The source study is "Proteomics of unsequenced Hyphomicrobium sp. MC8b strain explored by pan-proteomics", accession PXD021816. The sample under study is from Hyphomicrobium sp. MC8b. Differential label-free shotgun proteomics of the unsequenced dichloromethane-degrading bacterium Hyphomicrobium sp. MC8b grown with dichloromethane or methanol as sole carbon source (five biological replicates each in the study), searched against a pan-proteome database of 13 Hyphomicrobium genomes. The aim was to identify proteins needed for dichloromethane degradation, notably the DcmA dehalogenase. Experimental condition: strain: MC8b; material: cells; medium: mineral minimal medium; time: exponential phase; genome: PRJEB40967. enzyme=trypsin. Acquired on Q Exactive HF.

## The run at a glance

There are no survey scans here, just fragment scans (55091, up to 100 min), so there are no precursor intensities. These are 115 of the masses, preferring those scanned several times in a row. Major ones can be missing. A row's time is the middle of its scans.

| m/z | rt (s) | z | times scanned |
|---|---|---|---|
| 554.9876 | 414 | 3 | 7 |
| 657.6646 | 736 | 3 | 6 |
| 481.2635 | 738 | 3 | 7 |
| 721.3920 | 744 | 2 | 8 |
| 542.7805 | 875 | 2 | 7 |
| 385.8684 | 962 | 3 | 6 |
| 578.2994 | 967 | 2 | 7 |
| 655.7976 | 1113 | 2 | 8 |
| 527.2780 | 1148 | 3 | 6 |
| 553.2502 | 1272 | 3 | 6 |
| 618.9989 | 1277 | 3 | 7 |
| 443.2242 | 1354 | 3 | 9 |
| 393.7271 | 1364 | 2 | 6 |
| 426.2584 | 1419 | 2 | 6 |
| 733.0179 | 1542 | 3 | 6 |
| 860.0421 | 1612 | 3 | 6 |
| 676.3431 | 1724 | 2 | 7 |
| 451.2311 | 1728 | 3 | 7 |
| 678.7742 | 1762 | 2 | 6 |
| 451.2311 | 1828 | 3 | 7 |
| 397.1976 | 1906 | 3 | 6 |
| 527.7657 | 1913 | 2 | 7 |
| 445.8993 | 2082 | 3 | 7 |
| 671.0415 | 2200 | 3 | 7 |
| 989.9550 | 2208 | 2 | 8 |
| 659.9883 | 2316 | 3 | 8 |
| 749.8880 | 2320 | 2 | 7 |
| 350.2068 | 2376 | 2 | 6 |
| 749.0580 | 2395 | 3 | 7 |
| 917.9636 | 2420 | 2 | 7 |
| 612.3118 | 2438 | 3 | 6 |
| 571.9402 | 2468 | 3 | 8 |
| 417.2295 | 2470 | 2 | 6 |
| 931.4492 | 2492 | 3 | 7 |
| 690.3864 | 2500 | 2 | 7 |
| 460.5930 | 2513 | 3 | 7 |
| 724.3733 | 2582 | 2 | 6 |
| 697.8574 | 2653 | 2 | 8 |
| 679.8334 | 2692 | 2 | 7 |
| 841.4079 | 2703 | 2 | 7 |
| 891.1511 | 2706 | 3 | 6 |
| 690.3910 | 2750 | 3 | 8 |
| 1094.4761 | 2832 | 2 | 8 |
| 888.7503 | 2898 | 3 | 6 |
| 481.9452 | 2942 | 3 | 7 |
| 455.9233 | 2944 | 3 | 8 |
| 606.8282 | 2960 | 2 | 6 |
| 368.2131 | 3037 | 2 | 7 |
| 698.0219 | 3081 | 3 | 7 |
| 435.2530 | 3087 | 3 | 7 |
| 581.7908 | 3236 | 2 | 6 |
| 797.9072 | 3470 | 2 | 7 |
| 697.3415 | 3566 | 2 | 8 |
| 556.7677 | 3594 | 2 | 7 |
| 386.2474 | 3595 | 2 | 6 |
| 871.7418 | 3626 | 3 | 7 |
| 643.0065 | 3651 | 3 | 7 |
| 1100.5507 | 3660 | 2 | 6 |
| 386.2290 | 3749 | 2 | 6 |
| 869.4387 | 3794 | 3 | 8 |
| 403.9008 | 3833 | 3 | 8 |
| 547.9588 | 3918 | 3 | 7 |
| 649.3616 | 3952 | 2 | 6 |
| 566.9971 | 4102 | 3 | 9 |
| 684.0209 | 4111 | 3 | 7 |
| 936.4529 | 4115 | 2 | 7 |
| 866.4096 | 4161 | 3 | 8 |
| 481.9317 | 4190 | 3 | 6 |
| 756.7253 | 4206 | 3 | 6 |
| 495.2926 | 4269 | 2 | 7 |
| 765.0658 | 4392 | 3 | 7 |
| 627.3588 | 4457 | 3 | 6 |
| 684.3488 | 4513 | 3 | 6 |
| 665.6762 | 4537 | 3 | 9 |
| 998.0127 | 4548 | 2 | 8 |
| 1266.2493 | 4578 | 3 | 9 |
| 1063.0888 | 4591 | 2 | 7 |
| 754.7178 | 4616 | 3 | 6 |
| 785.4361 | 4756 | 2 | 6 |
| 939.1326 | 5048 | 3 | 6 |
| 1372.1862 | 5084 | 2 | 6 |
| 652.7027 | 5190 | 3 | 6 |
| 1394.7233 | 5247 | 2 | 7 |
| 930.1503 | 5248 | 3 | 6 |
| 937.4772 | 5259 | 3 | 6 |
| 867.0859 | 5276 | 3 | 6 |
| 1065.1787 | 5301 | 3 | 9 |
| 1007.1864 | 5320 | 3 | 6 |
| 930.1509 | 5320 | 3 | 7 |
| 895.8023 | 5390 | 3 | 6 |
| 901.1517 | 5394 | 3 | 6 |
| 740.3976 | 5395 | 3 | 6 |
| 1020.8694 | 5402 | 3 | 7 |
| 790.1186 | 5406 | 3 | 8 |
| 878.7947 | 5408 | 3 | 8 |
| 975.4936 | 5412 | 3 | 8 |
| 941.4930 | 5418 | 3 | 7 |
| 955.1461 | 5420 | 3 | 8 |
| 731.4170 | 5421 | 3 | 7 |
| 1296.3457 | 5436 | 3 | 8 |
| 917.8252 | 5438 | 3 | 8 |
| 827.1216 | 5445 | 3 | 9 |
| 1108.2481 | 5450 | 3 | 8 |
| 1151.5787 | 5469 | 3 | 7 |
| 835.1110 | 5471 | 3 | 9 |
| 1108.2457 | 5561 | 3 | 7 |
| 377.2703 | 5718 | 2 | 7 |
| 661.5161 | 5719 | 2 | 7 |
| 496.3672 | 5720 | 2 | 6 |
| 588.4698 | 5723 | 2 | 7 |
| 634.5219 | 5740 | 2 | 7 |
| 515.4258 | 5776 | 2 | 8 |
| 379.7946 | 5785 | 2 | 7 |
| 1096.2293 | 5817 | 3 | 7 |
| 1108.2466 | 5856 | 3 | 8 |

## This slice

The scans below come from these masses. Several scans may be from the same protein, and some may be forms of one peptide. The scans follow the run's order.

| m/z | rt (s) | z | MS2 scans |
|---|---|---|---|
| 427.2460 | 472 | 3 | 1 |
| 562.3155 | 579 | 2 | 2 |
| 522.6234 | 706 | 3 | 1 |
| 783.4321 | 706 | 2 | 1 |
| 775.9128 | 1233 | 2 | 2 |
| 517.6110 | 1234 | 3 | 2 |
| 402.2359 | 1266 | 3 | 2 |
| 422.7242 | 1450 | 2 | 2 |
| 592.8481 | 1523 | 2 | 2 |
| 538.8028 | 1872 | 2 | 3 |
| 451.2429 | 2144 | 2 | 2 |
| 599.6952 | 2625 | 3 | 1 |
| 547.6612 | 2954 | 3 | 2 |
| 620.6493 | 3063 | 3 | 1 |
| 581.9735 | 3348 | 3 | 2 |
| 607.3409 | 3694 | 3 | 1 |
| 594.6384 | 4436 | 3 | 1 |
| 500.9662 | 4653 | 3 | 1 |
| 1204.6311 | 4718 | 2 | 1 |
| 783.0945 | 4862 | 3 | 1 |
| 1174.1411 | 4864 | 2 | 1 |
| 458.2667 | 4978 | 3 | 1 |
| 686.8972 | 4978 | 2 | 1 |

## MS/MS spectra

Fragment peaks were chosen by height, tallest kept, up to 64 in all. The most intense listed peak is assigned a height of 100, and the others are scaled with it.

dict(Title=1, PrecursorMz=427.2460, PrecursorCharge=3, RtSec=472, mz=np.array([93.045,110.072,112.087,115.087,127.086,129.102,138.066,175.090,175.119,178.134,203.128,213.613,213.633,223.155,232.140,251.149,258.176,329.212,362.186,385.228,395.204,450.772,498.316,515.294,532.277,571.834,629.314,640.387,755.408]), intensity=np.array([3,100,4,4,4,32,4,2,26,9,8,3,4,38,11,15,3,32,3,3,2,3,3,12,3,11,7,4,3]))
Possible peptides:
  HIEKDAALARR, almost certain
Source protein: a variant or close relative of Chaperone protein ClpB (clpB, N0BHX2, Hyphomicrobium denitrificans)
Labelled peaks: 175.12 is y1, 258.18 is y4++, 329.21 is y6++, 450.77 is y8++, 515.29 is y9++, 571.83 is y10++, 251.15 is b2, 385.23 is y3-NH3, 498.32 is y4-NH3, 640.39 is y6-NH3, 755.41 is y7-NH3, 362.19 is b3-H2O, 223.16 is a2, 110.07 is imm. H, 112.09 is imm. R-NH3

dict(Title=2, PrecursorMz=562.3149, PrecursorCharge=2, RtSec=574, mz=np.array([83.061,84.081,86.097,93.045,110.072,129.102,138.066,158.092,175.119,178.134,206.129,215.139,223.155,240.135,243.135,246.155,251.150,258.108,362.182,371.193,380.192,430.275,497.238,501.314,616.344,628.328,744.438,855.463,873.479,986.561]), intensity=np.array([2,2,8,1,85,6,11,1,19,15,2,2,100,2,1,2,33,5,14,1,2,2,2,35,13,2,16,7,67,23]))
Possible peptides:
  HIEKDAALAR, almost certain
Source protein: a variant or close relative of Chaperone protein ClpB (clpB, N0BHX2, Hyphomicrobium denitrificans)
Labelled peaks: 175.12 is y1, 246.16 is y2, 430.28 is y4, 501.31 is y5, 616.34 is y6, 744.44 is y7, 873.48 is y8, 986.56 is y9, 251.15 is b2, 380.19 is b3, 158.09 is y1-NH3, 855.46 is y8-H2O, 362.18 is b3-H2O, 223.16 is a2, 215.14 is int. IE-CO, 243.14 is int. IE, 258.11 is int. DAA, 371.19 is int. DAAL, 84.08 is imm. K-NH3, 86.10 is imm. L/I, 110.07 is imm. H

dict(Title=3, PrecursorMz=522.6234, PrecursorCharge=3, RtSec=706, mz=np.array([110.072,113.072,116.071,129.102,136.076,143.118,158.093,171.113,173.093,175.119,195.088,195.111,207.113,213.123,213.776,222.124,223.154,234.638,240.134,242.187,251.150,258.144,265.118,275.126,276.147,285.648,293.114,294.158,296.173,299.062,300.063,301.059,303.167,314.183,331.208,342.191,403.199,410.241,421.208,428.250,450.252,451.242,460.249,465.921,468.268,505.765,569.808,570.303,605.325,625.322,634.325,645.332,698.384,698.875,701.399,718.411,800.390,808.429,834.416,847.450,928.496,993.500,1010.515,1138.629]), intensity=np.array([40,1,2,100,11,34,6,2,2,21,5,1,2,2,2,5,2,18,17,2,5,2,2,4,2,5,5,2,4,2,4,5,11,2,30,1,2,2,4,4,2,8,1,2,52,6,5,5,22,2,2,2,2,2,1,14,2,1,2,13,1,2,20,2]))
Possible peptides:
  GLKEKYELHHGVR, almost certain
Source protein: Chaperone protein ClpB (clpB, N0BHX2, Hyphomicrobium denitrificans)
Labelled peaks: 175.12 is y1, 331.21 is y3, 468.27 is y4, 234.64 is y4++, 605.33 is y5, 303.17 is y5++, 718.41 is y6, 847.45 is y7, 1010.52 is y8, 505.77 is y8++, 569.81 is y9++, 634.33 is y10++, 698.38 is y11++, 465.92 is y11+++, 171.11 is b2, 428.25 is b4, 158.09 is y1-NH3, 314.18 is y3-NH3, 451.24 is y4-NH3, 625.32 is y10-H2O++, 410.24 is b4-H2O, 701.40 is b6-H2O, 143.12 is a2, 195.09 is int. HG, 223.15 is int. LH-CO, 240.13 is int. KE-H2O, 242.19 is int. LK, 251.15 is int. LH, 258.14 is int. KE, 265.12 is int. YE-CO, 275.13 is int. HH, 293.11 is int. YE, 294.16 is int. HGV, 403.20 is int. EKY-H2O, 421.21 is int. EKY, 110.07 is imm. H, 136.08 is imm. Y

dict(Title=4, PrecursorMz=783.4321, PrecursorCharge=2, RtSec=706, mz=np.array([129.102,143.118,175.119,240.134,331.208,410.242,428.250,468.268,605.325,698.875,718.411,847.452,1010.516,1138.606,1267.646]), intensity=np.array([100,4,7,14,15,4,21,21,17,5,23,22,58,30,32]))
The same neutral mass as scan 3, at another charge and at about the same time. Recurring here: that scan's b4, y1, y3, y4, y5, y6, y7 and y8.
Possible peptides:
  GLKEKYELHHGVR, almost certain
Source protein: Chaperone protein ClpB (clpB, N0BHX2, Hyphomicrobium denitrificans)
Labelled peaks: 175.12 is y1, 331.21 is y3, 468.27 is y4, 605.33 is y5, 718.41 is y6, 847.45 is y7, 1010.52 is y8, 1138.61 is y9, 1267.65 is y10, 428.25 is b4, 410.24 is b4-H2O, 143.12 is a2

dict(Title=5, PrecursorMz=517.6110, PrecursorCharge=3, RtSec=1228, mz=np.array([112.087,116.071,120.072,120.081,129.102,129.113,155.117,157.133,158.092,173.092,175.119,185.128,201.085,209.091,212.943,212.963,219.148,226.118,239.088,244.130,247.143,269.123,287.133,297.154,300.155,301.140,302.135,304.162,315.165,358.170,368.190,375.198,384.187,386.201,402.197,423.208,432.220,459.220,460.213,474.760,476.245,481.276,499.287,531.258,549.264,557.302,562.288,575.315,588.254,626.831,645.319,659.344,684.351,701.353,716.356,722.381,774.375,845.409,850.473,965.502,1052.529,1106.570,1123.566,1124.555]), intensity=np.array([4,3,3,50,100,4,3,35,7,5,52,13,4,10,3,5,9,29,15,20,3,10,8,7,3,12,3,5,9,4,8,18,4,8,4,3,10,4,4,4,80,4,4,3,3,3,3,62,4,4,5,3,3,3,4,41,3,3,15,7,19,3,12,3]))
Possible peptides:
  LADKASDKFVTAER, almost certain
Source protein: Chaperone protein ClpB (clpB, N0BHX2, Hyphomicrobium denitrificans)
Labelled peaks: 175.12 is y1, 304.16 is y2, 375.20 is y3, 476.25 is y4, 575.32 is y5, 722.38 is y6, 850.47 is y7, 965.50 is y8, 1052.53 is y9, 1123.57 is y10, 562.29 is y10++, 185.13 is b2, 300.16 is b3, 499.29 is b5, 701.35 is b7, 158.09 is y1-NH3, 287.13 is y2-NH3, 358.17 is y3-NH3, 459.22 is y4-NH3, 557.30 is y5-H2O, 481.28 is b5-H2O, 157.13 is a2, 173.09 is int. TA, 201.09 is int. AE, 219.15 is int. FV-CO, 244.13 is int. DK, 247.14 is int. FV, 302.14 is int. TAE, 315.17 is int. ADK, 386.20 is int. ADKA, 402.20 is int. DKAS, 112.09 is imm. R-NH3, 120.08 is imm. F, 129.11 is imm. R

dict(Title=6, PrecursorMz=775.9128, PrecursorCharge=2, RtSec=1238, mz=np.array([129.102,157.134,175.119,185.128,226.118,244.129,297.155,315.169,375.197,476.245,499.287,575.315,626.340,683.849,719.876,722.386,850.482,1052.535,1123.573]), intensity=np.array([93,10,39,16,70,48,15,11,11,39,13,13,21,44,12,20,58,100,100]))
Same neutral mass as scan 5, at another charge and at about the same time. Recurring here: scan 5's y1, y3, y4, y5, y6, y7, y9 and y10.
Possible peptides:
  LADKASDKFVTAER, almost certain
Source protein: Chaperone protein ClpB (clpB, N0BHX2, Hyphomicrobium denitrificans)
Labelled peaks: 175.12 is y1, 375.20 is y3, 476.25 is y4, 575.32 is y5, 722.39 is y6, 850.48 is y7, 1052.54 is y9, 1123.57 is y10, 626.34 is y11++, 683.85 is y12++, 185.13 is b2, 499.29 is b5, 157.13 is a2, 244.13 is int. DK

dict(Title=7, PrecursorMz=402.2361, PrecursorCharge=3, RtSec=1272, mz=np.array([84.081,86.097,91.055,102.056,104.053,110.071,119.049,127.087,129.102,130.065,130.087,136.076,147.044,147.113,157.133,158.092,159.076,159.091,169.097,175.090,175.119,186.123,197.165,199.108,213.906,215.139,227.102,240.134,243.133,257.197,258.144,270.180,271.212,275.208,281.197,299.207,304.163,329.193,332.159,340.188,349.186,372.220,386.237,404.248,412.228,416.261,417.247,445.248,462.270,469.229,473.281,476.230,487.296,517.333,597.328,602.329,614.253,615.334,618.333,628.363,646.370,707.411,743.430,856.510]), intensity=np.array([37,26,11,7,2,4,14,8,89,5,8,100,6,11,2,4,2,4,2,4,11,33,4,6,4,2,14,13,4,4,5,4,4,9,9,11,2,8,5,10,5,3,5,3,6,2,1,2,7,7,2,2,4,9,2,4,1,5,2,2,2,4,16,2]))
Possible peptides:
  YGKIPELEKK, almost certain
Source protein: Chaperone protein ClpB (clpB, N0BHX2, Hyphomicrobium denitrificans)
Labelled peaks: 147.11 is y1, 275.21 is y2, 404.25 is y3, 517.33 is y4, 646.37 is y5, 743.43 is y6, 372.22 is y6++, 856.51 is y7, 349.19 is b3, 462.27 is b4, 129.10 is y1-H2O, 130.09 is y1-NH3, 257.20 is y2-H2O, 386.24 is y3-H2O, 628.36 is y5-H2O, 332.16 is b3-NH3, 445.25 is b4-NH3, 299.21 is int. GKI, 340.19 is int. IPE, 469.23 is int. PELE, 84.08 is imm. K-NH3, 86.10 is imm. L/I, 102.06 is imm. E, 136.08 is imm. Y

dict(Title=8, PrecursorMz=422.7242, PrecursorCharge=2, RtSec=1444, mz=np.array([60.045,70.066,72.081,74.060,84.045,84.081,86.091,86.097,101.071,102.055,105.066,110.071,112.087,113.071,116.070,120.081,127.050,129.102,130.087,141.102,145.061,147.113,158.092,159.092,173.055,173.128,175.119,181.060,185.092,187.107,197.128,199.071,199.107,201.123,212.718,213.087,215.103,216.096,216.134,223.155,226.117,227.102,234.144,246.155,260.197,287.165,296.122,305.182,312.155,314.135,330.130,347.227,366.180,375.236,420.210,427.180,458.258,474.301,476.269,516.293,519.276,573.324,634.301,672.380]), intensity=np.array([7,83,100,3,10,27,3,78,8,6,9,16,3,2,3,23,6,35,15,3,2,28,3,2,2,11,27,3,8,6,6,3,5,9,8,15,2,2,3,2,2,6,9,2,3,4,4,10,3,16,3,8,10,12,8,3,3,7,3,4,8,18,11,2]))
Possible peptides:
  GDVPESLK, almost certain
Source protein: Chaperone protein ClpB (clpB, N0BHX2, Hyphomicrobium denitrificans)
Labelled peaks: 147.11 is y1, 260.20 is y2, 347.23 is y3, 476.27 is y4, 573.32 is y5, 287.17 is y5++, 173.06 is b2, 129.10 is y1-H2O, 130.09 is y1-NH3, 458.26 is y4-H2O, 145.06 is a2, 173.13 is int. SL-CO, 187.11 is int. DV-CO, 197.13 is int. VP, 199.11 is int. PE-CO, 201.12 is int. SL, 215.10 is int. DV, 227.10 is int. PE, 296.12 is int. PES-H2O, 312.16 is int. DVP, 314.14 is int. PES, 60.05 is imm. S, 70.07 is imm. P, 72.08 is imm. V, 84.05 is imm. E-H2O, 84.08 is imm. K-NH3, 86.10 is imm. L/I, 102.06 is imm. E

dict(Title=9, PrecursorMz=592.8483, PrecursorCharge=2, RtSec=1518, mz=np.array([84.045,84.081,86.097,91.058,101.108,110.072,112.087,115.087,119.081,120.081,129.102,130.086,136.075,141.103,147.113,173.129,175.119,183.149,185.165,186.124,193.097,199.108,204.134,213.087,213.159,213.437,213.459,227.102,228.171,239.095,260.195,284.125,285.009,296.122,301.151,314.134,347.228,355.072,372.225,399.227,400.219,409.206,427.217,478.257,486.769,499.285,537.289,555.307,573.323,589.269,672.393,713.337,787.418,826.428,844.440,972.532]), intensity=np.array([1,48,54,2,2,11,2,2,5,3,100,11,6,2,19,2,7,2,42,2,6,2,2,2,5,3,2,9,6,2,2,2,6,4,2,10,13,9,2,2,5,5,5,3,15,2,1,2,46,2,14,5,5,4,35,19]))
Against scan 8, the neutral mass is about 340.25 Da heavier. Recurring here: scan 8's y1, y2, y3 and y5.
Possible peptides:
  IVKGDVPESLK, almost certain
Source protein: a variant or close relative of Chaperone protein ClpB (clpB, N0BHX2, Hyphomicrobium denitrificans)
Labelled peaks: 147.11 is y1, 260.20 is y2, 347.23 is y3, 573.32 is y5, 672.39 is y6, 787.42 is y7, 844.44 is y8, 972.53 is y9, 486.77 is y9++, 213.16 is b2, 129.10 is y1-H2O, 130.09 is y1-NH3, 555.31 is y5-H2O, 826.43 is y8-H2O, 478.26 is y9-NH3++, 185.17 is a2, 186.12 is int. KG, 199.11 is int. PE-CO, 227.10 is int. PE, 228.17 is int. VK, 296.12 is int. PES-H2O, 301.15 is int. KGD, 314.13 is int. PES, 400.22 is int. VKGD, 427.22 is int. PESL, 84.05 is imm. E-H2O, 84.08 is imm. K-NH3, 86.10 is imm. L/I, 101.11 is imm. K

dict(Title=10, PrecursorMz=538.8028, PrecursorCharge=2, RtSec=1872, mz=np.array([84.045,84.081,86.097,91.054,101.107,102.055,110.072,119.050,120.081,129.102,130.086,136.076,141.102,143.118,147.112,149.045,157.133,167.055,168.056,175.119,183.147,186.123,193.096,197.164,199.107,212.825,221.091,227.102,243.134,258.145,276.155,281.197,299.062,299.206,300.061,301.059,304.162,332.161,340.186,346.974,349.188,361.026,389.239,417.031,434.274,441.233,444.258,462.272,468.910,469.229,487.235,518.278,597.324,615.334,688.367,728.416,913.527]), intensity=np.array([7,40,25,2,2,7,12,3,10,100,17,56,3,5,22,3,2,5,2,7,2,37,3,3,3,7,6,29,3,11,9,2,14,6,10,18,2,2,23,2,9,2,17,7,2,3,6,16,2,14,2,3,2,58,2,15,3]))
Against scan 7, the neutral mass is about 128.10 Da lighter. Recurring here: scan 7's b3, b4 and y1. Shifted by that mass: scan 7's y3 to 276.16 (y2 here), y4 to 389.24 (y3 here), y5 to 518.28 (y4 here), y6 to 615.33 (y5 here), y7 to 728.42 (y6 here).
Possible peptides:
  YGKIPELEK, almost certain
Source protein: Chaperone protein ClpB (clpB, N0BHX2, Hyphomicrobium denitrificans)
Labelled peaks: 147.11 is y1, 276.16 is y2, 389.24 is y3, 518.28 is y4, 615.33 is y5, 728.42 is y6, 913.53 is y8, 221.09 is b2, 349.19 is b3, 462.27 is b4, 688.37 is b6, 129.10 is y1-H2O, 130.09 is y1-NH3, 258.15 is y2-H2O, 597.32 is y5-H2O, 332.16 is b3-NH3, 444.26 is b4-H2O, 193.10 is a2, 434.27 is a4, 186.12 is int. GK, 199.11 is int. PE-CO, 227.10 is int. PE, 243.13 is int. EL, 299.21 is int. GKI, 340.19 is int. IPE, 469.23 is int. PELE, 84.05 is imm. E-H2O, 84.08 is imm. K-NH3, 86.10 is imm. L/I, 101.11 is imm. K, 102.06 is imm. E, 136.08 is imm. Y

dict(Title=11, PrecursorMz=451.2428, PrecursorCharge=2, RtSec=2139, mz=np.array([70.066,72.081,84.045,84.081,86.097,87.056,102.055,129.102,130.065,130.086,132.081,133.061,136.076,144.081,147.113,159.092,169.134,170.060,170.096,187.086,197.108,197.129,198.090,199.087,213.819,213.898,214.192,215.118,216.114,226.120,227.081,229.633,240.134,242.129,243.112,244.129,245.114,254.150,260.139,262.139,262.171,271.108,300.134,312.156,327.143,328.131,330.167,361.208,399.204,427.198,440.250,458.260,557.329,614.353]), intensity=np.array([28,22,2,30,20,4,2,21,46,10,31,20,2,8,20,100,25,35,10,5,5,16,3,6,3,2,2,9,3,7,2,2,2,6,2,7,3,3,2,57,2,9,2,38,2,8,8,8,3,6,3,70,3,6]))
Possible peptides:
  WTGVPVDK, almost certain
Source protein: Chaperone protein ClpB (clpB, N0BHX2, Hyphomicrobium denitrificans)
Labelled peaks: 147.11 is y1, 262.14 is y2, 361.21 is y3, 458.26 is y4, 229.63 is y4++, 557.33 is y5, 614.35 is y6, 129.10 is y1-H2O, 130.09 is y1-NH3, 244.13 is y2-H2O, 245.11 is y2-NH3, 440.25 is y4-H2O, 327.14 is b3-H2O, 260.14 is a2, 169.13 is int. VP-CO, 197.13 is int. VP, 254.15 is int. GVP, 312.16 is int. PVD, 70.07 is imm. P, 72.08 is imm. V, 84.08 is imm. K-NH3, 159.09 is imm. W

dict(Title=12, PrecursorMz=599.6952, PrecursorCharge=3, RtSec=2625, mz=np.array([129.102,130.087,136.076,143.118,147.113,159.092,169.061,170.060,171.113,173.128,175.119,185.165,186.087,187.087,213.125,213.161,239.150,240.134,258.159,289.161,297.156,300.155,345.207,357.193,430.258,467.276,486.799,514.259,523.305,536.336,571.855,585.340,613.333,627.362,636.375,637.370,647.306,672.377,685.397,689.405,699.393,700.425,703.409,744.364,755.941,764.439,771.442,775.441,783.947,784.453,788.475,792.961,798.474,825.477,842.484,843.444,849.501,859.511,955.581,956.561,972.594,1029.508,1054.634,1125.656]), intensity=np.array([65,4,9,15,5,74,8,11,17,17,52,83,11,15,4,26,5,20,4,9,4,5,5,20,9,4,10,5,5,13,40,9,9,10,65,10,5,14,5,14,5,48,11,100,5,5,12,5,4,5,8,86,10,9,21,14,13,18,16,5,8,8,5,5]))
Possible peptides:
  VIGQKEAVIAVSTAVRR, almost certain
Source protein: Chaperone protein ClpB (clpB, N0BHX2, Hyphomicrobium denitrificans)
Labelled peaks: 175.12 is y1, 689.41 is y6, 345.21 is y6++, 788.48 is y7, 859.51 is y8, 430.26 is y8++, 972.59 is y9, 486.80 is y9++, 536.34 is y10++, 571.86 is y11++, 636.38 is y12++, 700.43 is y13++, 792.96 is y15++, 849.50 is y16++, 213.16 is b2, 825.48 is b8, 585.34 is y5-NH3, 672.38 is y6-NH3, 771.44 is y7-NH3, 842.48 is y8-NH3, 955.58 is y9-NH3, 1054.63 is y10-NH3, 627.36 is y12-H2O++, 755.94 is y14-NH3++, 783.95 is y15-H2O++, 784.45 is y15-NH3++, 637.37 is b6-H2O, 185.17 is a2, 143.12 is int. IG-CO, 171.11 is int. IG, 186.09 is int. GQ, 300.16 is int. EAV

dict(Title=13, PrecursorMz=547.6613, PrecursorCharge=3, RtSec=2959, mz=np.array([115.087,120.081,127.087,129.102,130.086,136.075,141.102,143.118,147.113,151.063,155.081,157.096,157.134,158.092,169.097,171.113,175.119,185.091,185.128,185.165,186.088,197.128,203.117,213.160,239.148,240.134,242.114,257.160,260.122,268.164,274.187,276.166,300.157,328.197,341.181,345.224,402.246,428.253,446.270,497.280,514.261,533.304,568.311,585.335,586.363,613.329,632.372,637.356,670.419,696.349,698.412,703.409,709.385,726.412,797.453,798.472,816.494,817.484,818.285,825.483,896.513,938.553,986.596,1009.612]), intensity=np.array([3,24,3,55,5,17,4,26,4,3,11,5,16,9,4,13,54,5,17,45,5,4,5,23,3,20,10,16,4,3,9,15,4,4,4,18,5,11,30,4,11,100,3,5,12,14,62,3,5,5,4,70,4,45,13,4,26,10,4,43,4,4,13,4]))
Compared with scan 12, this peptide measures about 156.10 Da lighter. Recurring here: that scan's b2, b8 and y1. Moved by the same mass: that scan's y6 to 533.30 (y5 here), y7 to 632.37 (y6 here), y8 to 703.41 (y7 here), y9 to 816.49 (y8 here).
Possible peptides:
  VIGQKEAVIAVSTAVR, almost certain
Source protein: Chaperone protein ClpB (clpB, N0BHX2, Hyphomicrobium denitrificans)
Labelled peaks: 175.12 is y1, 274.19 is y2, 345.22 is y3, 446.27 is y4, 533.30 is y5, 632.37 is y6, 703.41 is y7, 816.49 is y8, 986.60 is y10, 213.16 is b2, 726.41 is b7, 825.48 is b8, 1009.61 is b10, 158.09 is y1-NH3, 257.16 is y2-NH3, 709.39 is b7-NH3, 185.17 is a2, 143.12 is int. IG-CO, 157.13 is int. IA-CO, 171.11 is int. IG, 185.13 is int. IA, 186.09 is int. GQ, 242.11 is int. STA-H2O, 260.12 is int. STA, 300.16 is int. EAV, 428.25 is int. KEAV

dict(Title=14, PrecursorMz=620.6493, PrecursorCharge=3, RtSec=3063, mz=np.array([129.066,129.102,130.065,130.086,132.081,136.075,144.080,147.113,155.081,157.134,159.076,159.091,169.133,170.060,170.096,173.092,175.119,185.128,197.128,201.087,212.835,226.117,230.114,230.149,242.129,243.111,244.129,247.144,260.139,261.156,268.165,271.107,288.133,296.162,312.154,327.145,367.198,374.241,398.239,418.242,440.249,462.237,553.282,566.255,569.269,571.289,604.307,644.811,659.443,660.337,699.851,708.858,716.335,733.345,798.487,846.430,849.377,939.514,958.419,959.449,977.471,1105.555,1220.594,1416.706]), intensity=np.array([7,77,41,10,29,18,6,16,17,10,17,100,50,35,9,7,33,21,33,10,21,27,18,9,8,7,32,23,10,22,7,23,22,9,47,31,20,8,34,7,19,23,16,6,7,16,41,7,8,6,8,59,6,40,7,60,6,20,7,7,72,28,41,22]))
Against scan 11, this peptide measures about 958.46 Da heavier. Shared peaks include that scan's y1. Shifted by that mass, divided by the ion's charge: that scan's y2 to 1220.59 (y10 here), y4 to 1416.71 (y12 here), y4++ to 708.86 (y12++ here).
Possible peptides:
  WTGVPVDKMLEGERDK, almost certain
Source protein: Chaperone protein ClpB (clpB, N0BHX2, Hyphomicrobium denitrificans)
Labelled peaks: 147.11 is y1, 418.24 is y3, 604.31 is y5, 733.35 is y6, 846.43 is y7, 977.47 is y8, 1105.56 is y9, 553.28 is y9++, 1220.59 is y10, 660.34 is y11++, 1416.71 is y12, 708.86 is y12++, 288.13 is b2, 129.10 is y1-H2O, 130.09 is y1-NH3, 244.13 is y2-H2O, 959.45 is y8-H2O, 699.85 is y12-H2O++, 327.15 is b3-H2O, 260.14 is a2, 159.08 is int. TG, 169.13 is int. VP-CO, 197.13 is int. VP, 312.15 is int. PVD, 440.25 is int. PVDK, 571.29 is int. PVDKM, 159.09 is imm. W

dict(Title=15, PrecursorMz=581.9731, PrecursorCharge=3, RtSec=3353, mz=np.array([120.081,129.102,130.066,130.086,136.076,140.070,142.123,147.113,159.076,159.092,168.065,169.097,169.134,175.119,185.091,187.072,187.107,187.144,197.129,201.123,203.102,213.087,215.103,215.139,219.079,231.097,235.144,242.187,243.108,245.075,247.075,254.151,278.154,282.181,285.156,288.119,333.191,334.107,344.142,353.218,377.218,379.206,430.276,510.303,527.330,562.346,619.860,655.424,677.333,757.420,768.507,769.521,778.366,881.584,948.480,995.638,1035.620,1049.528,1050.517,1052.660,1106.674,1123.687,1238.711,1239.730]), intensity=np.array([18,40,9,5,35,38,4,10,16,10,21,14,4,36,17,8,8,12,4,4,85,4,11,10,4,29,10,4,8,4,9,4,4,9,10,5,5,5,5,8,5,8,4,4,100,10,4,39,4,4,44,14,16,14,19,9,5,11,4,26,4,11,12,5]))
Possible peptides:
  TEGSMDAGNLLKPALAR, almost certain
Source protein: Chaperone protein ClpB (clpB, N0BHX2, Hyphomicrobium denitrificans)
Labelled peaks: 175.12 is y1, 430.28 is y4, 527.33 is y5, 655.42 is y6, 768.51 is y7, 881.58 is y8, 995.64 is y9, 1052.66 is y10, 1123.69 is y11, 562.35 is y11++, 1238.71 is y12, 619.86 is y12++, 757.42 is y15++, 231.10 is b2, 288.12 is b3, 510.30 is y5-NH3, 1035.62 is y10-NH3, 1106.67 is y11-NH3, 213.09 is b2-H2O, 203.10 is a2, 159.08 is int. EG-CO, 169.10 is int. PA, 187.07 is int. EG, 219.08 is int. SM, 242.19 is int. LK, 243.11 is int. AGN, 247.08 is int. MD, 282.18 is int. PAL, 285.16 is int. GNL, 334.11 is int. SMD, 353.22 is int. PALA

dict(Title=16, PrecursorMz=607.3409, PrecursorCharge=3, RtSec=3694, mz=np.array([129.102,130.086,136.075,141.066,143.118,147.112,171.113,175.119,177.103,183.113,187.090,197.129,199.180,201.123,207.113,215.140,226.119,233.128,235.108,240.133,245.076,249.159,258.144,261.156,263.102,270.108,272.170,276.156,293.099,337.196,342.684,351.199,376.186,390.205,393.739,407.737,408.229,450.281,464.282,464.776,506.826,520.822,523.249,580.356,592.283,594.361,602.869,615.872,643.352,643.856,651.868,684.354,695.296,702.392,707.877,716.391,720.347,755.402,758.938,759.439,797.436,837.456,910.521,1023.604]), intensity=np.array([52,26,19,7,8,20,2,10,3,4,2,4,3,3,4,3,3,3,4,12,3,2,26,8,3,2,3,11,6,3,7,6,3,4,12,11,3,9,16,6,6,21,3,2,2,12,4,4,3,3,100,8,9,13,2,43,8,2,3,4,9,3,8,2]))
Possible peptides:
  RRPYQIILFDEIEK, almost certain
Source protein: a variant or close relative of Chaperone protein ClpB (clpB, N0BHX2, Hyphomicrobium denitrificans)
Labelled peaks: 147.11 is y1, 276.16 is y2, 351.20 is b5++, 407.74 is b6++, 464.28 is b7++, 520.82 is b8++, 594.36 is b9++, 651.87 is b10++, 716.39 is b11++, 837.46 is b13++, 129.10 is y1-H2O, 130.09 is y1-NH3, 258.14 is y2-H2O, 684.35 is b5-NH3, 342.68 is b5-NH3++, 797.44 is b6-NH3, 910.52 is b7-NH3, 1023.60 is b8-NH3, 643.35 is b10-NH3++, 707.88 is b11-NH3++, 235.11 is int. FD-CO, 245.08 is int. DE, 263.10 is int. FD, 376.19 is int. LFD, 136.08 is imm. Y, 643.86 is b10-NH3++ 13C

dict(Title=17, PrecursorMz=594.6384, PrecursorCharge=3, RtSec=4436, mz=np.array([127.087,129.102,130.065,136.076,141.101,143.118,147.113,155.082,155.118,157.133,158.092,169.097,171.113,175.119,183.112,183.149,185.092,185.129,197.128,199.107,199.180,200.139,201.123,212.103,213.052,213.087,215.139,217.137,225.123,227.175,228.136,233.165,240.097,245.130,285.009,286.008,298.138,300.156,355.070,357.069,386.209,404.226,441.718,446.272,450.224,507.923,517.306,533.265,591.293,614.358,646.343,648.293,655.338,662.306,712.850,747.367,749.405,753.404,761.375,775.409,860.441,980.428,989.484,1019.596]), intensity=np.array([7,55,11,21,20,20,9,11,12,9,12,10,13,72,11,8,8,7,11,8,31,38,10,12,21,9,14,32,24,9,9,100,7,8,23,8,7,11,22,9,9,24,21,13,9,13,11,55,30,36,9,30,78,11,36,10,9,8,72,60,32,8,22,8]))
Possible peptides:
  FLPDKAIDLVDEAASR plus a sodium ion in place of a proton (+21.982 Da), site not determined, highly likely
Source protein: Chaperone protein ClpB (clpB, N0BHX2, Hyphomicrobium denitrificans)
Labelled peaks: 175.12 is y1, 404.23 is y4, 533.27 is y5, 648.29 is y6, 747.37 is y7, 860.44 is y8, 591.29 is y11++, 655.34 is y12++, 712.85 is y13++, 761.38 is y14++, 507.92 is y14+++, 158.09 is y1-NH3, 386.21 is y4-H2O, 980.43 is y9-NH3, 646.34 is y12-H2O++, 233.17 is a2, 157.13 is int. AI-CO, 185.09 is int. PD-CO, 185.13 is int. AI, 200.14 is int. KA, 213.09 is int. PD, 662.31 is int. PDKAID[Cation:Na]

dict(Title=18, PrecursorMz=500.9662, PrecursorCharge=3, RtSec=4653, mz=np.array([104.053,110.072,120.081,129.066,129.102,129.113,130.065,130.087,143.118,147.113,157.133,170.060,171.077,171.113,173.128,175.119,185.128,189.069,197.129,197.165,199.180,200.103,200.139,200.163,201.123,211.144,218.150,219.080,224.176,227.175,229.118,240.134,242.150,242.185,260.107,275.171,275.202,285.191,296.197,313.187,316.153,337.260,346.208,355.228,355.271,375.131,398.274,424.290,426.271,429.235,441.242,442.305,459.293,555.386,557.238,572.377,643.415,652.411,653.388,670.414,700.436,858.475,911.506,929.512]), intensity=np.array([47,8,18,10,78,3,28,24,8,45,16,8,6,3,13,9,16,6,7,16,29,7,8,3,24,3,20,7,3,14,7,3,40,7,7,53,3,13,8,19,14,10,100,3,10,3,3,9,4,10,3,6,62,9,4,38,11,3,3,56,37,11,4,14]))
Possible peptides:
  KLLSLDMGALIAGAK, almost certain
Source protein: Chaperone protein ClpB (clpB, N0BHX2, Hyphomicrobium denitrificans)
Labelled peaks: 147.11 is y1, 218.15 is y2, 275.17 is y3, 346.21 is y4, 459.29 is y5, 572.38 is y6, 643.42 is y7, 700.44 is y8, 242.19 is b2, 355.27 is b3, 442.31 is b4, 555.39 is b5, 670.41 is b6, 858.48 is b8, 929.51 is b9, 129.10 is y1-H2O, 130.09 is y1-NH3, 200.14 is y2-H2O, 201.12 is y2-NH3, 224.18 is b2-H2O, 337.26 is b3-H2O, 424.29 is b4-H2O, 653.39 is b6-NH3, 911.51 is b9-H2O, 129.07 is int. GA, 157.13 is int. AL-CO, 185.13 is int. AL, 189.07 is int. MG, 199.18 is int. LL-CO, 200.10 is int. AGA, 227.18 is int. LL, 229.12 is int. LD, 242.15 is int. GAL, 260.11 is int. MGA, 313.19 is int. IAGA, 375.13 is int. DMGA, 429.24 is int. LSLD, 104.05 is imm. M

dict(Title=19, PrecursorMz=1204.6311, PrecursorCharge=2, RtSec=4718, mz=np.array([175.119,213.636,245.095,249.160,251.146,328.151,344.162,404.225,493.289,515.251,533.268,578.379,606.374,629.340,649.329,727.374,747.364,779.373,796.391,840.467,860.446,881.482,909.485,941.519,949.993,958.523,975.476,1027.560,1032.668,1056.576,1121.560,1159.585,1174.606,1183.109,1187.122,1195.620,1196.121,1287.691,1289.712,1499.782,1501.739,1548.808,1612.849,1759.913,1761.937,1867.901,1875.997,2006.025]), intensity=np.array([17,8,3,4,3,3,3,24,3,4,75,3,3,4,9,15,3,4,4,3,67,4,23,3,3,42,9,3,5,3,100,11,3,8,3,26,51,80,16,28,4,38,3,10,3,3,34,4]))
Compared with scan 17, the neutral mass is about 626.35 Da heavier. Recurring here: scan 17's y1, y4, y5, y7 and y8.
Possible peptides:
  YITDRFLPDKAIDLVDEAASR, almost certain
Source protein: Chaperone protein ClpB (clpB, N0BHX2, Hyphomicrobium denitrificans)
Labelled peaks: 175.12 is y1, 404.23 is y4, 533.27 is y5, 747.36 is y7, 860.45 is y8, 975.48 is y9, 1159.59 is y11, 1287.69 is y12, 1499.78 is y14, 1612.85 is y15, 1759.91 is y16, 958.52 is y17++, 649.33 is b5, 796.39 is b6, 909.49 is b7, 1121.56 is b9, 1548.81 is b13, 1876.00 is b16, 515.25 is y5-H2O, 949.99 is y17-NH3++, 779.37 is b6-NH3, 249.16 is a2, 1195.62 is precursor-H2O++, 1196.12 is precursor-NH3++

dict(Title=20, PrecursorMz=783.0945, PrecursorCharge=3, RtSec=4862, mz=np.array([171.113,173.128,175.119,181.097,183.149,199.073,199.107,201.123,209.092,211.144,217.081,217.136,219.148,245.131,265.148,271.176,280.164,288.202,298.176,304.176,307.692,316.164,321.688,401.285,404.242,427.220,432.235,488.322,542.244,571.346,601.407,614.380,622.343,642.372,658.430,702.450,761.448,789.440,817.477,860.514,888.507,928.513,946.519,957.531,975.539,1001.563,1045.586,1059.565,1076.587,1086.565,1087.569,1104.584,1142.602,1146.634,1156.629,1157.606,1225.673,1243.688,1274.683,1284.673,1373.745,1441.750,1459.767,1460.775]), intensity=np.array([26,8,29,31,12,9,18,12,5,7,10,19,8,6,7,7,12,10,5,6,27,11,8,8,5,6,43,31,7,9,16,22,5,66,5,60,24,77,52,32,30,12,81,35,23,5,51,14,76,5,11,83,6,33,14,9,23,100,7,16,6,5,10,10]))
Possible peptides:
  RFQPIFVSEPTVEDTISILR, almost certain
Source protein: Chaperone protein ClpB (clpB, N0BHX2, Hyphomicrobium denitrificans)
Labelled peaks: 175.12 is y1, 288.20 is y2, 401.29 is y3, 488.32 is y4, 601.41 is y5, 702.45 is y6, 817.48 is y7, 946.52 is y8, 1045.59 is y9, 1146.63 is y10, 1243.69 is y11, 622.34 is y11++, 1459.77 is y13, 304.18 is b2, 432.24 is b3, 265.15 is b4++, 642.37 is b5, 321.69 is b5++, 789.44 is b6, 888.51 is b7, 975.54 is b8, 1104.58 is b9, 271.18 is y2-NH3, 928.51 is y8-H2O, 1225.67 is y11-H2O, 1441.75 is y13-H2O, 957.53 is b8-H2O, 1086.57 is b9-H2O, 1284.67 is b11-H2O, 404.24 is a3, 614.38 is a5, 761.45 is a6, 860.51 is a7, 1076.59 is a9, 171.11 is int. PT-CO, 173.13 is int. TV-CO, 181.10 is int. PT-H2O, 183.15 is int. PI-CO, 199.07 is int. SE-H2O, 199.11 is int. PT, 201.12 is int. TV, 211.14 is int. PI, 217.08 is int. SE, 280.16 is int. PTV-H2O, 298.18 is int. PTV, 427.22 is int. EPTV, 542.24 is int. PTVED, 1460.78 is y13 13C

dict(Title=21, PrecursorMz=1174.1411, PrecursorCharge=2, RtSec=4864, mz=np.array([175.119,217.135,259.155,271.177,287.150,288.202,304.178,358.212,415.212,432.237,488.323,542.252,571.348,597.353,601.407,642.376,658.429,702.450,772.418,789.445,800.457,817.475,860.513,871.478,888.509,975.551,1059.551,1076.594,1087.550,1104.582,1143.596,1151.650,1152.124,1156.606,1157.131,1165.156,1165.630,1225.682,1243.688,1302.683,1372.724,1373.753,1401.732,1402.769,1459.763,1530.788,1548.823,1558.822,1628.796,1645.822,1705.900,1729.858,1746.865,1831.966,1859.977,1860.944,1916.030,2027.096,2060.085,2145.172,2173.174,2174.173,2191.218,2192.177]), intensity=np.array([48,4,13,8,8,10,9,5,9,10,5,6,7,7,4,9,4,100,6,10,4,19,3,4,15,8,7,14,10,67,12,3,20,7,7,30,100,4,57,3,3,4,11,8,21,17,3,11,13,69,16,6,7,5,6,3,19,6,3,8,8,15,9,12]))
Same neutral mass as scan 20, in a different charge state and at about the same time. Shared peaks include scan 20's y1, y2, y4, y5, y6, y7, y11 and y13.
Possible peptides:
  RFQPIFVSEPTVEDTISILR, almost certain
Source protein: Chaperone protein ClpB (clpB, N0BHX2, Hyphomicrobium denitrificans)
Labelled peaks: 175.12 is y1, 288.20 is y2, 488.32 is y4, 601.41 is y5, 702.45 is y6, 817.48 is y7, 1243.69 is y11, 1372.72 is y12, 1459.76 is y13, 1558.82 is y14, 1705.90 is y15, 1916.03 is y17, 304.18 is b2, 432.24 is b3, 642.38 is b5, 789.45 is b6, 888.51 is b7, 975.55 is b8, 1104.58 is b9, 1302.68 is b11, 1401.73 is b12, 1530.79 is b13, 1645.82 is b14, 1746.87 is b15, 1859.98 is b16, 2060.09 is b18, 2173.17 is b19, 271.18 is y2-NH3, 800.46 is y7-NH3, 1225.68 is y11-H2O, 2027.10 is y18-NH3, 2174.17 is y19-NH3, 287.15 is b2-NH3, 415.21 is b3-NH3, 772.42 is b6-NH3, 871.48 is b7-NH3, 1087.55 is b9-NH3, 1628.80 is b14-NH3, 1729.86 is b15-NH3, 860.51 is a7, 1076.59 is a9, 1373.75 is a12, 1831.97 is a16, 2145.17 is a19, 1165.63 is precursor-NH3++, 358.21 is int. PIF

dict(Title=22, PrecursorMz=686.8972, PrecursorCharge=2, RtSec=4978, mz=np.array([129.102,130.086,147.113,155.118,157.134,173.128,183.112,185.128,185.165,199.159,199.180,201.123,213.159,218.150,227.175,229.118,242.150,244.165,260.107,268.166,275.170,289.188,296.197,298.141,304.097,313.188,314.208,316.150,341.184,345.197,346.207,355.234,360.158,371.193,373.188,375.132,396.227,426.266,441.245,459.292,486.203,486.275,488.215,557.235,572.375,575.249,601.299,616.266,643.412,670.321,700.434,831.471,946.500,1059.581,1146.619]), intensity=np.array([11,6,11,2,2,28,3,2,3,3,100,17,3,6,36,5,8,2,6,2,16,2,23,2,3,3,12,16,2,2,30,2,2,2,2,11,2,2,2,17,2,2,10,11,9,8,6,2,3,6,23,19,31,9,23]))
Relative to scan 18, this peptide measures about 128.10 Da lighter. The peaks in common include scan 18's y1, y2, y3, y4, y5, y6, y7 and y8. Moved by the same mass: scan 18's b3 to 227.18 (b2 here), b4 to 314.21 (b3 here).
Possible peptides:
  LLSLDMGALIAGAK, almost certain
Source protein: Chaperone protein ClpB (clpB, N0BHX2, Hyphomicrobium denitrificans)
Labelled peaks: 147.11 is y1, 218.15 is y2, 275.17 is y3, 346.21 is y4, 459.29 is y5, 572.38 is y6, 643.41 is y7, 700.43 is y8, 831.47 is y9, 946.50 is y10, 1059.58 is y11, 1146.62 is y12, 227.18 is b2, 314.21 is b3, 129.10 is y1-H2O, 130.09 is y1-NH3, 201.12 is y2-NH3, 296.20 is b3-H2O, 199.18 is a2, 157.13 is int. AL-CO, 185.13 is int. AL, 229.12 is int. LD, 242.15 is int. GAL, 260.11 is int. MGA, 298.14 is int. SLD-H2O, 304.10 is int. DMG, 313.19 is int. IAGA, 316.15 is int. SLD, 355.23 is int. GALI, 360.16 is int. LDM, 373.19 is int. MGAL, 375.13 is int. DMGA

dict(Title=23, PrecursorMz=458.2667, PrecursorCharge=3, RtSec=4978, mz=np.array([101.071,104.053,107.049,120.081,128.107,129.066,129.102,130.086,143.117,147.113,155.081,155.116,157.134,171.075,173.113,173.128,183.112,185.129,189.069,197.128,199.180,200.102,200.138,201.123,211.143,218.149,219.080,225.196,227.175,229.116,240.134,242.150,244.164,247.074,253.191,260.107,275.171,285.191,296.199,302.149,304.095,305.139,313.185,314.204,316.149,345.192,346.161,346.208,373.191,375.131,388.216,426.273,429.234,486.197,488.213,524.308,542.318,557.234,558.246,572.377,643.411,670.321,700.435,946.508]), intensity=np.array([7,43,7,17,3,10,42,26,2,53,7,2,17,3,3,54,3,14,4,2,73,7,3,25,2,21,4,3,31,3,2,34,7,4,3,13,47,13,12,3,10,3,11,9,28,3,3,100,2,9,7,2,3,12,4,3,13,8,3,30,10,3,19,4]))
The same neutral mass as scan 22, in a different charge state and at about the same time. Recurring here: that scan's y1, y2, y3, y4, y6, y7, y8 and y10.
Possible peptides:
  LLSLDMGALIAGAK, almost certain
Source protein: Chaperone protein ClpB (clpB, N0BHX2, Hyphomicrobium denitrificans)
Labelled peaks: 147.11 is y1, 218.15 is y2, 275.17 is y3, 346.21 is y4, 572.38 is y6, 643.41 is y7, 700.44 is y8, 946.51 is y10, 227.18 is b2, 314.20 is b3, 542.32 is b5, 129.10 is y1-H2O, 130.09 is y1-NH3, 200.14 is y2-H2O, 201.12 is y2-NH3, 296.20 is b3-H2O, 524.31 is b5-H2O, 199.18 is a2, 101.07 is int. GA-CO, 129.07 is int. GA, 157.13 is int. AL-CO, 185.13 is int. AL, 189.07 is int. MG, 200.10 is int. AGA, 219.08 is int. DM-CO, 229.12 is int. LD, 242.15 is int. GAL, 247.07 is int. DM, 260.11 is int. MGA, 304.10 is int. DMG, 313.19 is int. IAGA, 316.15 is int. SLD, 373.19 is int. MGAL, 375.13 is int. DMGA, 429.23 is int. LSLD, 104.05 is imm. M

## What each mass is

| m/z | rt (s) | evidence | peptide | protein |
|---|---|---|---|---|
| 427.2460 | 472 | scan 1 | HIEKDAALARR | a variant or close relative of clpB |
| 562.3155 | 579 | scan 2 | HIEKDAALAR | a variant or close relative of clpB |
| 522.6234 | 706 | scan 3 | GLKEKYELHHGVR | clpB |
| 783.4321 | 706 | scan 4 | GLKEKYELHHGVR | clpB |
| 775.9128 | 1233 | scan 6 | LADKASDKFVTAER | clpB |
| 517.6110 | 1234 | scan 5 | LADKASDKFVTAER | clpB |
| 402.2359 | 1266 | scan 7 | YGKIPELEKK | clpB |
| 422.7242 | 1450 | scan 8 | GDVPESLK | clpB |
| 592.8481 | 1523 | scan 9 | IVKGDVPESLK | a variant or close relative of clpB |
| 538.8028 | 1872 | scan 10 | YGKIPELEK | clpB |
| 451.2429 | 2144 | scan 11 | WTGVPVDK | clpB |
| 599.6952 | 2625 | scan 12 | VIGQKEAVIAVSTAVRR | clpB |
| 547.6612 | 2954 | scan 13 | VIGQKEAVIAVSTAVR | clpB |
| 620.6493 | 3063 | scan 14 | WTGVPVDKMLEGERDK | clpB |
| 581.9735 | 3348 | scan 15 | TEGSMDAGNLLKPALAR | clpB |
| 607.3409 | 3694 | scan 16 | RRPYQIILFDEIEK | a variant or close relative of clpB |
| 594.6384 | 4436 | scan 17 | FLPDKAIDLVDEAASR with a sodium ion in place of a proton (+21.982 Da) (unlocalised) | clpB |
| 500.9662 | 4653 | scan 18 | KLLSLDMGALIAGAK | clpB |
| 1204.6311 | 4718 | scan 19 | YITDRFLPDKAIDLVDEAASR | clpB |
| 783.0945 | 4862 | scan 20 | RFQPIFVSEPTVEDTISILR | clpB |
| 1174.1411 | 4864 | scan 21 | RFQPIFVSEPTVEDTISILR | clpB |
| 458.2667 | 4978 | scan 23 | LLSLDMGALIAGAK | clpB |
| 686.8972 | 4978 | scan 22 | LLSLDMGALIAGAK | clpB |

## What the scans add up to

- Scans 1, 2, 3, 4, 5, 6, 7, 8, 9, 10, 11, 12, 13, 14, 15, 16, 17, 18, 19, 20, 21, 22 and 23: 19 peptides of Chaperone protein ClpB (clpB, N0BHX2, Hyphomicrobium denitrificans) or of its close relatives.